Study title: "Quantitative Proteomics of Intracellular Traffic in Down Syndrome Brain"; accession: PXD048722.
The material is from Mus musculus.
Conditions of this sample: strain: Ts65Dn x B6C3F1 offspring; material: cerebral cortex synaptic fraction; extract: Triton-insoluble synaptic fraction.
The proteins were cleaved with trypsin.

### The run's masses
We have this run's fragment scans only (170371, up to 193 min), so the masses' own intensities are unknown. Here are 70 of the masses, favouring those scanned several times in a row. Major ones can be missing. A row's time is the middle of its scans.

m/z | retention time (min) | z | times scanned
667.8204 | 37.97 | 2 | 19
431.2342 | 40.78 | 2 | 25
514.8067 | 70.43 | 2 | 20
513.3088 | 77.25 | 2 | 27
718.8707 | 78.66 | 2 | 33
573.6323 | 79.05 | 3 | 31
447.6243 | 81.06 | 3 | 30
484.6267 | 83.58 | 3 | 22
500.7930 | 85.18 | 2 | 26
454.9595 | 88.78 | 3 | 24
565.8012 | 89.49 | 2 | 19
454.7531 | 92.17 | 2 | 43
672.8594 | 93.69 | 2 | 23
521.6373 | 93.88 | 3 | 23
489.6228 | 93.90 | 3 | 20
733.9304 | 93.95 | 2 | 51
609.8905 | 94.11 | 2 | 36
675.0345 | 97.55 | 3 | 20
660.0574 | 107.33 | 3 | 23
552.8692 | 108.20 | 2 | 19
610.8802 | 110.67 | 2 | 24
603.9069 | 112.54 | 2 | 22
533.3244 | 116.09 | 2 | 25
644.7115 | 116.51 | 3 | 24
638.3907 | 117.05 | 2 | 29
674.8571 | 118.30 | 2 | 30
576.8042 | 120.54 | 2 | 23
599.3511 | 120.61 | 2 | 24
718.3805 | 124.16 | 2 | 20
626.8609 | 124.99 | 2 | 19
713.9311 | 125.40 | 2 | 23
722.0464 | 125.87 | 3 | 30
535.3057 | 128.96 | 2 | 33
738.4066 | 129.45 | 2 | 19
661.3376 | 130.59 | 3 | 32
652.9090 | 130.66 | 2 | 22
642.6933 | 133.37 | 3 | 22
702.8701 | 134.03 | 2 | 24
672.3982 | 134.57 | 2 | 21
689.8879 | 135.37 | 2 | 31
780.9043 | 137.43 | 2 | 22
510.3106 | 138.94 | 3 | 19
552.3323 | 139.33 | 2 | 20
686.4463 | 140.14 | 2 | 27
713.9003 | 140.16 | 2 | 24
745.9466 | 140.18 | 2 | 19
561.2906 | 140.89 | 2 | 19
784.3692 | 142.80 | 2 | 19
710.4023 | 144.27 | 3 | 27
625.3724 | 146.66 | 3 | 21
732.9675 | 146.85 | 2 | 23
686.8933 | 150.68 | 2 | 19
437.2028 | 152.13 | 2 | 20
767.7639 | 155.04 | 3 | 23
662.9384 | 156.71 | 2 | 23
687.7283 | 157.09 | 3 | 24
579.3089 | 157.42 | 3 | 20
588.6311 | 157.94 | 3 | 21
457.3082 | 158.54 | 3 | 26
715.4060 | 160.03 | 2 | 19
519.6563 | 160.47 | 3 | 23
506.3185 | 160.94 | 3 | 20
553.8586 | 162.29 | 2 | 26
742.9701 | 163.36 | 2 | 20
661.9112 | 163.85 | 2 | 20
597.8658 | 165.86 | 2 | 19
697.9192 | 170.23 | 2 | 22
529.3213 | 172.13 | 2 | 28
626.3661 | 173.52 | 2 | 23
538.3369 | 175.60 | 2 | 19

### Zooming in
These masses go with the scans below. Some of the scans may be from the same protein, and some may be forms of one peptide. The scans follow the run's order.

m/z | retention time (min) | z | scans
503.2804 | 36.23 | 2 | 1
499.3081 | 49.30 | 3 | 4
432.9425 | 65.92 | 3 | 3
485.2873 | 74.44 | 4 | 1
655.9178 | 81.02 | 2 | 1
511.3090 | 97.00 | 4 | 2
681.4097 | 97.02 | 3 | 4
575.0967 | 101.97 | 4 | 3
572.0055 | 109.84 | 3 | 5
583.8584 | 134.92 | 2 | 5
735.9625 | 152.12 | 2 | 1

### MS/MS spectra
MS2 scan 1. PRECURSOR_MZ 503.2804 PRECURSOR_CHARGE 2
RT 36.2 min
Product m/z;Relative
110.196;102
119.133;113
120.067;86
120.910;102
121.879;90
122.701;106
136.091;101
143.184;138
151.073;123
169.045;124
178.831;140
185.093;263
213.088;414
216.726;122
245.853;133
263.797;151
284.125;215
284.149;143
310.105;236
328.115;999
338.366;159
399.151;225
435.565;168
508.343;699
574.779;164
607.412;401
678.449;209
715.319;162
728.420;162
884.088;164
ID: DPDAVGK[+304.2071] - 85%
Labelled peaks:
508.34 → y2
607.41 → y3
678.45 → y4
213.09 → b2
328.12 → b3
399.15 → b4
310.11 → b3-H2O
185.09 → a2
284.13 → internal PDA

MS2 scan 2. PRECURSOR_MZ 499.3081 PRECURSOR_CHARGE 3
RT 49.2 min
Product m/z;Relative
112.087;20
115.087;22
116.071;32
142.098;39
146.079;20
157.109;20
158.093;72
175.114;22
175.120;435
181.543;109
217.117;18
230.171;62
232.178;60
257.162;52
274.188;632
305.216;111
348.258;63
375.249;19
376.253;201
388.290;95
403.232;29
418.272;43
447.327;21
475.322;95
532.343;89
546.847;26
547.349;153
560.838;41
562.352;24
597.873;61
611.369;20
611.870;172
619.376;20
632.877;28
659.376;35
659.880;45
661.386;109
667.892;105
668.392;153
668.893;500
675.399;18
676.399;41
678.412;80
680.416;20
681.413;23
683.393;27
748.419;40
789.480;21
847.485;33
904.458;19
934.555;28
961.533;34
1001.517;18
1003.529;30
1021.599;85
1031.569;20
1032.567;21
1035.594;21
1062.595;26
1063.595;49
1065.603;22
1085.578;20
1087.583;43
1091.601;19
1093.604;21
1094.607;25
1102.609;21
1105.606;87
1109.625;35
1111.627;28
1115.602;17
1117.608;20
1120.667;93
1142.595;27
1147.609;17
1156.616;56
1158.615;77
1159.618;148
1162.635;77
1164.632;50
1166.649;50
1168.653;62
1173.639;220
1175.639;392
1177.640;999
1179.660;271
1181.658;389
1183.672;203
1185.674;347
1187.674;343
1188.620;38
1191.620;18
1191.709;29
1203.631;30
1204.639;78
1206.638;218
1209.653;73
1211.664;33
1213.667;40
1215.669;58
ID: [+304.2071]-AVGEK[+304.2071]EVR - 99%
Labelled peaks:
175.12 → y1
274.19 → y2
403.23 → y3
418.27 → y4^2+
1021.60 → y6
1120.67 → y7
560.84 → y7^2+
376.25 → b1
475.32 → b2
532.34 → b3
661.39 → b4
547.35 → b5^2+
611.87 → b6^2+
157.11 → y1-H2O
158.09 → y1-NH3
257.16 → y2-NH3
348.26 → a1
447.33 → a2
619.38 → internal GEK[+304.2071]
748.42 → internal GEK[+304.2071]E
112.09 → imm. R-NH3
305.22 → whole tag

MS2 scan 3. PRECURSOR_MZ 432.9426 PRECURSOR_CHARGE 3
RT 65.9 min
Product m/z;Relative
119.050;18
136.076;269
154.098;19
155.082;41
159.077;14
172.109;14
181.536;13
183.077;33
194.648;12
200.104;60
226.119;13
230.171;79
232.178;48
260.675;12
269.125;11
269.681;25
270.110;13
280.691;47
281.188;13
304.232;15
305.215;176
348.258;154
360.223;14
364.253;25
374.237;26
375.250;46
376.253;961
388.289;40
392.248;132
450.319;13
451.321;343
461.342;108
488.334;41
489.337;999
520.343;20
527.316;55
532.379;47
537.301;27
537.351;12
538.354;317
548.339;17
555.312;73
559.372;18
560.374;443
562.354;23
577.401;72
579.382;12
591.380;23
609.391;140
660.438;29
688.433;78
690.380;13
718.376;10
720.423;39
ID: [+304.2071]-AIAQASK[+304.2071] - 99%
Labelled peaks:
451.32 → y1
538.35 → y2
269.68 → y2^2+
609.39 → y3
376.25 → b1
489.34 → b2
560.37 → b3
688.43 → b4
520.34 → y2-H2O
260.68 → y2-H2O^2+
591.38 → y3-H2O
720.42 → y4-NH3
360.22 → y4-H2O^2+
348.26 → a1
461.34 → a2
532.38 → a3
660.44 → a4
159.08 → internal AS
172.11 → internal AQ-CO
200.10 → internal AQ
305.22 → whole tag

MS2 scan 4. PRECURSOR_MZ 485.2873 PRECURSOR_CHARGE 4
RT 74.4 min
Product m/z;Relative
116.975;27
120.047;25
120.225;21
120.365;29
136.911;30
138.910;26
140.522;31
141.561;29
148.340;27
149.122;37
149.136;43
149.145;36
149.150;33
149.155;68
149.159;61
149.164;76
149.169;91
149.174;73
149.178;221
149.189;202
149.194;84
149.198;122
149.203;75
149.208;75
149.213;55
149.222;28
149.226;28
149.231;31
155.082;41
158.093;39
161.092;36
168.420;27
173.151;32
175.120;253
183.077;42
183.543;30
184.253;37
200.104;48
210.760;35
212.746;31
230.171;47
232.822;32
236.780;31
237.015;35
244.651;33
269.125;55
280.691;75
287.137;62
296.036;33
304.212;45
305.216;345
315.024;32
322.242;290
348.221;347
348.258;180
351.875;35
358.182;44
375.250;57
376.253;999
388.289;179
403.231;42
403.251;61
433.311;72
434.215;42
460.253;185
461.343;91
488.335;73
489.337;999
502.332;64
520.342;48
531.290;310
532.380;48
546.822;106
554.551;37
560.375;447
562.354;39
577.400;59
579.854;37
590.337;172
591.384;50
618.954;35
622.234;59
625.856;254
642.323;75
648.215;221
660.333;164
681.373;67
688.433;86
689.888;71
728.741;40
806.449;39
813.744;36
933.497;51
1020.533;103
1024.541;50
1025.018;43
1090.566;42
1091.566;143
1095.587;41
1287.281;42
Compared with scan 3, this peptide measures about 641.31 Da heavier. Recurring here: that scan's b1, b2, b3 and b4. Shifted by that mass, divided by the ion's charge: scan 3's y2^2+ to 590.34 (y8^2+ here).
ID: [+304.2071]-AIAQASK[+304.2071]EAGVER - 99%
Labelled peaks:
175.12 → y1
403.23 → y3
460.25 → y4
531.29 → y5
660.33 → y6
546.82 → y7^2+
590.34 → y8^2+
625.86 → y9^2+
689.89 → y10^2+
376.25 → b1
489.34 → b2
560.38 → b3
688.43 → b4
158.09 → y1-NH3
287.14 → y2-NH3
642.32 → y6-H2O
681.37 → y10-NH3^2+
348.26 → a1
461.34 → a2
532.38 → a3
200.10 → internal AQ
502.33 → internal SK[+304.2071]-H2O
520.34 → internal SK[+304.2071]
562.35 → internal K[+304.2071]E
591.38 → internal ASK[+304.2071]
305.22 → whole tag

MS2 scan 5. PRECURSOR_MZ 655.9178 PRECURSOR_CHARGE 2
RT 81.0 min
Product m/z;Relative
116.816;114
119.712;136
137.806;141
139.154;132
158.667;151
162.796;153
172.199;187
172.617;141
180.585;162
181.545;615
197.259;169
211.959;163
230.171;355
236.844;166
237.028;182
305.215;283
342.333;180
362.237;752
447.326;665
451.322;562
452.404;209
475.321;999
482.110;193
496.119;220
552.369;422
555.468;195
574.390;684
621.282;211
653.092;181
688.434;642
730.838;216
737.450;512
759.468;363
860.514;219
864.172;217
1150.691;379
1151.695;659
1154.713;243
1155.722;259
ID: [+304.2071]-GIVNATK[+304.2071] - 99%
Labelled peaks:
451.32 → y1
552.37 → y2
737.45 → y4
362.24 → b1
475.32 → b2
574.39 → b3
688.43 → b4
759.47 → b5
860.51 → b6
447.33 → a2
305.22 → whole tag

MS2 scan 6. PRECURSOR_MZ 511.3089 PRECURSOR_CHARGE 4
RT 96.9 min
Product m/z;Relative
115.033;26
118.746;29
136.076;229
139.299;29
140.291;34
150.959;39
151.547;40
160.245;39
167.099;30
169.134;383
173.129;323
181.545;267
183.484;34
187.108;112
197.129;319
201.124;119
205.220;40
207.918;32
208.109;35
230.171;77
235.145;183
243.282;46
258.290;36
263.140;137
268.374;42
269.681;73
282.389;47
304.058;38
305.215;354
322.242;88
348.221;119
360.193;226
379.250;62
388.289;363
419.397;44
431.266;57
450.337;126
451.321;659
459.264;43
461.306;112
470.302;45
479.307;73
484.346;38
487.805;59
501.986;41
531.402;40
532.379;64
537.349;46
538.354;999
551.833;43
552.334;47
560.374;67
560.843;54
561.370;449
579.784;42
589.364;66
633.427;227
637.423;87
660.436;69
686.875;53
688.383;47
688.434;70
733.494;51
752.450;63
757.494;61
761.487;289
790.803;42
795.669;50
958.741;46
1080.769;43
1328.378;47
ID: TVK[+304.2071]QPVYVADVSK[+304.2071] - 99%
Labelled peaks:
451.32 → y1
538.35 → y2
269.68 → y2^2+
637.42 → y3
752.45 → y4
201.12 → b2
633.43 → b3
761.49 → b4
479.31 → b6^2+
560.84 → b7^2+
470.30 → b6-H2O^2+
551.83 → b7-H2O^2+
173.13 → a2
733.49 → a4
360.19 → internal PVY
459.26 → internal PVYV
660.44 → internal VK[+304.2071]Q
757.49 → internal VK[+304.2071]QP
136.08 → imm. Y
305.22 → whole tag
552.33 → b7-H2O^2+ isotope

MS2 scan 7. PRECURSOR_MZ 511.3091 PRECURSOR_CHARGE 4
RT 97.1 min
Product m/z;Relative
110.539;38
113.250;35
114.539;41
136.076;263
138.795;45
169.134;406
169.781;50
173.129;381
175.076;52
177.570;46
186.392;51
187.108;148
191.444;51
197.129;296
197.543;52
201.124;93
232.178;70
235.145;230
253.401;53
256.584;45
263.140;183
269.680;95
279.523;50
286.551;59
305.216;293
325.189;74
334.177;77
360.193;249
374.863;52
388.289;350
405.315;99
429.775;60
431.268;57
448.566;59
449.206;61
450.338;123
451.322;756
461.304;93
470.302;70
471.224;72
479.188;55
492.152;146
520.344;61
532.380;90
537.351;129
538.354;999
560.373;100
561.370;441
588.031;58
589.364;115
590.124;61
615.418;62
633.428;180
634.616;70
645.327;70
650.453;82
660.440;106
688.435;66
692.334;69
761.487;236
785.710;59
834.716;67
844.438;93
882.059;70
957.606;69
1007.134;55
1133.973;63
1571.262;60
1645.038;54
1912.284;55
Same precursor as scan 6 and at about the same time. The peaks in common include that scan's b2, b3, b4, y1, y2 and y2^2+.
ID: TVK[+304.2071]QPVYVADVSK[+304.2071] - 99%
Labelled peaks:
451.32 → y1
538.35 → y2
269.68 → y2^2+
201.12 → b2
633.43 → b3
761.49 → b4
429.78 → b5^2+
957.61 → b6
520.34 → y2-H2O
615.42 → b3-H2O
470.30 → b6-H2O^2+
173.13 → a2
325.19 → internal QPV
334.18 → internal YVA
360.19 → internal PVY
449.21 → internal YVAD
645.33 → internal PVYVAD
660.44 → internal VK[+304.2071]Q
136.08 → imm. Y
305.22 → whole tag

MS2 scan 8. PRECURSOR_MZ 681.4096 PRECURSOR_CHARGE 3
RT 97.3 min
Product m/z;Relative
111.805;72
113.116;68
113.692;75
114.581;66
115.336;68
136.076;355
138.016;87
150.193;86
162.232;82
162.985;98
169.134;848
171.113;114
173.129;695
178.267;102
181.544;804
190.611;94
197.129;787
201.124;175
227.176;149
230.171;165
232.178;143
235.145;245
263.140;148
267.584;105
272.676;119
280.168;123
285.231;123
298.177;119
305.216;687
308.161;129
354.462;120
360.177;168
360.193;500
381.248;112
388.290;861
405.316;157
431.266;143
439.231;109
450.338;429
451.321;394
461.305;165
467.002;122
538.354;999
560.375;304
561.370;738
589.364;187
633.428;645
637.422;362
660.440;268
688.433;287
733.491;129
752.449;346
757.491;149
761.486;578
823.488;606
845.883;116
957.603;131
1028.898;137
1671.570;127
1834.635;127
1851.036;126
Same neutral mass as scan 7, at another charge and at about the same time. The peaks in common include that scan's b2, b3, b4, b6, y1 and y2.
ID: TVK[+304.2071]QPVYVADVSK[+304.2071] - 99%
Labelled peaks:
451.32 → y1
538.35 → y2
637.42 → y3
752.45 → y4
823.49 → y5
201.12 → b2
633.43 → b3
761.49 → b4
381.25 → b4^2+
957.60 → b6
173.13 → a2
733.49 → a4
360.19 → internal PVY
660.44 → internal VK[+304.2071]Q
757.49 → internal VK[+304.2071]QP
136.08 → imm. Y
305.22 → whole tag

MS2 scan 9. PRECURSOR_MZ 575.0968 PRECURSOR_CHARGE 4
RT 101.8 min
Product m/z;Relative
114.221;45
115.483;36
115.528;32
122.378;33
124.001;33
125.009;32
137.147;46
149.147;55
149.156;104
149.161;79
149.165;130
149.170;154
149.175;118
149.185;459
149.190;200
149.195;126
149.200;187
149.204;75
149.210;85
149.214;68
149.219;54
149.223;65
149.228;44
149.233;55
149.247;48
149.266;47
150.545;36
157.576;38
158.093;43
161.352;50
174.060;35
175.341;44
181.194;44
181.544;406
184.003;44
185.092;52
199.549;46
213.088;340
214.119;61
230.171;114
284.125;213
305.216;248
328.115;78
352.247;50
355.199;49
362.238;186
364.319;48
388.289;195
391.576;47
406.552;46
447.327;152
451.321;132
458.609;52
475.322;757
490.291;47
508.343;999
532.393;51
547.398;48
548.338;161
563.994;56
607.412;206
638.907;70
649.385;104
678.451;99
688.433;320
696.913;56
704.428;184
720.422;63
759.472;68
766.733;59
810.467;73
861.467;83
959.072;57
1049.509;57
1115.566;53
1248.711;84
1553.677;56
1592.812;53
Relative to scan 5, this peptide measures about 986.54 Da heavier. Recurring here: that scan's b1, b2, b4, b5 and y1.
ID: [+304.2071]-GIVNATK[+304.2071]DPDAVGK[+304.2071] - 99%
Labelled peaks:
451.32 → y1
508.34 → y2
607.41 → y3
678.45 → y4
362.24 → b1
475.32 → b2
688.43 → b4
759.47 → b5
704.43 → b8^2+
810.47 → b10^2+
447.33 → a2
284.13 → internal PDA
328.12 → internal DPD
649.39 → internal TK[+304.2071]D
720.42 → internal ATK[+304.2071]D
305.22 → whole tag

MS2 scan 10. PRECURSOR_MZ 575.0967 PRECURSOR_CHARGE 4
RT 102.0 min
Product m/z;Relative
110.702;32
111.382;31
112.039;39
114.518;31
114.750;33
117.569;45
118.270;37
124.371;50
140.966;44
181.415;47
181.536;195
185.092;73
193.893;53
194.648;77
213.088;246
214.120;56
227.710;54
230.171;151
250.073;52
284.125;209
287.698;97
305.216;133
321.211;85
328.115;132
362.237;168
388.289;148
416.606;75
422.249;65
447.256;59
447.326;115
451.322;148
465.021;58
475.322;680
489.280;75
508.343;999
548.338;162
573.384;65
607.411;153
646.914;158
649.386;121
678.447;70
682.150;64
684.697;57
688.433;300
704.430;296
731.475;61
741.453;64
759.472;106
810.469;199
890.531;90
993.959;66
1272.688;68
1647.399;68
Same precursor as scan 9 and at about the same time. The peaks in common include that scan's b4, b5, b8^2+, b10^2+, y1, y2, y3 and y4.
ID: [+304.2071]-GIVNATK[+304.2071]DPDAVGK[+304.2071] - 99%
Labelled peaks:
451.32 → y1
508.34 → y2
607.41 → y3
678.45 → y4
890.53 → y6
362.24 → b1
475.32 → b2
688.43 → b4
759.47 → b5
646.91 → b7^2+
704.43 → b8^2+
810.47 → b10^2+
741.45 → b5-H2O
447.33 → a2
731.48 → a5
185.09 → internal DP-CO
213.09 → internal DP
214.12 → internal VN
284.13 → internal PDA
328.12 → internal DPD
548.34 → internal K[+304.2071]D
649.39 → internal TK[+304.2071]D
305.22 → whole tag

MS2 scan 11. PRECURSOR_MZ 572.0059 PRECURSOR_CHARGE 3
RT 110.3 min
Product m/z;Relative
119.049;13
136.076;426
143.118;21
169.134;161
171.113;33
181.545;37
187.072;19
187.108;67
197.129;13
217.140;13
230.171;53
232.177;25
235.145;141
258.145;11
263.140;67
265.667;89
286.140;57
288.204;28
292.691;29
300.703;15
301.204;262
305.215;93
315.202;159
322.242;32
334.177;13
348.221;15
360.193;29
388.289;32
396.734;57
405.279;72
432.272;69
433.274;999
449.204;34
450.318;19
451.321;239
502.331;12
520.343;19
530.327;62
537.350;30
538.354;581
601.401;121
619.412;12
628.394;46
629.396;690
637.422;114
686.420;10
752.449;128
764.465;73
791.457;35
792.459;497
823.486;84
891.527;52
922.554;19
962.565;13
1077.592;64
Compared with scan 6, the neutral mass is about 328.21 Da lighter. The peaks in common include that scan's y1, y2, y3 and y4. Shifted by that mass: scan 6's b4 to 433.27 (b1 here).
ID: [+304.2071]-QPVYVADVSK[+304.2071] - 99%
Labelled peaks:
451.32 → y1
538.35 → y2
637.42 → y3
752.45 → y4
823.49 → y5
922.55 → y6
433.27 → b1
530.33 → b2
629.40 → b3
792.46 → b4
891.53 → b5
962.57 → b6
1077.59 → b7
520.34 → y2-H2O
619.41 → y3-H2O
405.28 → a1
502.33 → a2
601.40 → a3
764.47 → a4
143.12 → internal VA-CO
169.13 → internal PV-CO
171.11 → internal VA
187.07 → internal AD
187.11 → internal VS
197.13 → internal PV
235.15 → internal VY-CO
263.14 → internal VY
286.14 → internal VAD
334.18 → internal YVA
360.19 → internal PVY
449.20 → internal YVAD
136.08 → imm. Y
305.22 → whole tag

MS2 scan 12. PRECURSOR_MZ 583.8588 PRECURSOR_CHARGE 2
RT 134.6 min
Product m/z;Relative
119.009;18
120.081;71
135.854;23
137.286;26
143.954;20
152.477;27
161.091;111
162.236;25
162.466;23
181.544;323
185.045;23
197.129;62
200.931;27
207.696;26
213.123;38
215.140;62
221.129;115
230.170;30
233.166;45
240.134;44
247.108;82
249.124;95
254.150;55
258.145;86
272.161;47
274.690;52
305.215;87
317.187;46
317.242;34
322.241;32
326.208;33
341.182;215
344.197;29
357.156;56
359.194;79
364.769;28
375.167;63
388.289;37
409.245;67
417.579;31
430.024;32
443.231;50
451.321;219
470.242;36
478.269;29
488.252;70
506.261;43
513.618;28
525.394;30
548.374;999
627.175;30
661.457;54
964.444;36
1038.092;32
ID: SGLTFLPK[+304.2071] - 99%
Labelled peaks:
451.32 → y1
548.37 → y2
661.46 → y3
258.15 → b3
359.19 → b4
506.26 → b5
240.13 → b3-H2O
341.18 → b4-H2O
488.25 → b5-H2O
478.27 → a5
197.13 → internal LT-H2O
215.14 → internal LT
221.13 → internal TF-CO
249.12 → internal TF
254.15 → internal GLT-H2O
272.16 → internal GLT
120.08 → imm. F
305.22 → whole tag

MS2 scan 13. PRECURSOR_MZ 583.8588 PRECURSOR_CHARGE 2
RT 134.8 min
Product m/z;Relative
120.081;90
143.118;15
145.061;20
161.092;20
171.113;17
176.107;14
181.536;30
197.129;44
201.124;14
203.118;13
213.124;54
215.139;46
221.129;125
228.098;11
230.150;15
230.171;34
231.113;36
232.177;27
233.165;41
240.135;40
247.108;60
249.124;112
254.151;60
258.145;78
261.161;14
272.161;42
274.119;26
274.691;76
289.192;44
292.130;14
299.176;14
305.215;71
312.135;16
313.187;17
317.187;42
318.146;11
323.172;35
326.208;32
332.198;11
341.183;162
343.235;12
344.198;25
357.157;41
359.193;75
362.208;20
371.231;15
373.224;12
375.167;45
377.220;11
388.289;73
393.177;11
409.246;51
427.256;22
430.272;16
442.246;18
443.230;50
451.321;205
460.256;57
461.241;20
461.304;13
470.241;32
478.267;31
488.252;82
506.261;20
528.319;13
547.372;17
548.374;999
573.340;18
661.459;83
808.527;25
The same precursor as scan 12 and at about the same time. Shared peaks include scan 12's b3, b4, b5, y1, y2 and y3.
ID: SGLTFLPK[+304.2071] - 99%
Labelled peaks:
451.32 → y1
548.37 → y2
661.46 → y3
808.53 → y4
145.06 → b2
258.15 → b3
359.19 → b4
506.26 → b5
240.14 → b3-H2O
341.18 → b4-H2O
488.25 → b5-H2O
230.15 → a3
478.27 → a5
143.12 → internal GL-CO
171.11 → internal GL
197.13 → internal LT-H2O
215.14 → internal LT
221.13 → internal TF-CO
231.11 → internal TF-H2O
233.17 → internal FL-CO
249.12 → internal TF
254.15 → internal GLT-H2O
261.16 → internal FL
272.16 → internal GLT
344.20 → internal LTF-H2O
362.21 → internal LTF
120.08 → imm. F
305.22 → whole tag

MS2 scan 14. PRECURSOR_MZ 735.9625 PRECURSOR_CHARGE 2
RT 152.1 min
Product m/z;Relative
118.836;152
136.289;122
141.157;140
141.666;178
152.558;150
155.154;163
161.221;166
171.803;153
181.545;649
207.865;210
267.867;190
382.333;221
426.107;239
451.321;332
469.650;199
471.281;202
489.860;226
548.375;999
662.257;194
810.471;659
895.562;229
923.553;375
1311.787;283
Relative to scan 12, this peptide measures about 304.21 Da heavier. Recurring here: that scan's y1 and y2. Moved by the same mass: scan 12's b5 to 810.47.
ID: [+304.2071]-SGLTFLPK[+304.2071] - 90%
Labelled peaks:
451.32 → y1
548.38 → y2
810.47 → b5
923.55 → b6
895.56 → a6

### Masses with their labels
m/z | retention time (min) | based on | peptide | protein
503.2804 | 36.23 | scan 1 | DPDAVGK[+304.2071] | Ndufa9
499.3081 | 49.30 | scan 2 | [+304.2071]-AVGEK[+304.2071]EVR | Ndufa9
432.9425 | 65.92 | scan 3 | [+304.2071]-AIAQASK[+304.2071] | Ndufa9
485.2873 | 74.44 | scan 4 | [+304.2071]-AIAQASK[+304.2071]EAGVER | Ndufa9
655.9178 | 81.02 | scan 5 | [+304.2071]-GIVNATK[+304.2071] | Ndufa9
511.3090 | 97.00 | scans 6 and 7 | TVK[+304.2071]QPVYVADVSK[+304.2071] | Ndufa9
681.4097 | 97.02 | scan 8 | TVK[+304.2071]QPVYVADVSK[+304.2071] | Ndufa9
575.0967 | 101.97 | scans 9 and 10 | [+304.2071]-GIVNATK[+304.2071]DPDAVGK[+304.2071] | Ndufa9
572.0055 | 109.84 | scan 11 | [+304.2071]-QPVYVADVSK[+304.2071] | Ndufa9
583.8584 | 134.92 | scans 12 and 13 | SGLTFLPK[+304.2071] | Pgap1
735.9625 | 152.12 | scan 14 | [+304.2071]-SGLTFLPK[+304.2071] | Pgap1

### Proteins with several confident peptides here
- Scans 1, 2, 3, 4, 5, 6, 7, 8, 9, 10 and 11: 8 peptides of NADH dehydrogenase [ubiquinone] 1 alpha subcomplex subunit 9, mitochondrial (Ndufa9, Q9DC69). These scans cover residues 151-163, 185-192 and 235-261 of its 377 residues.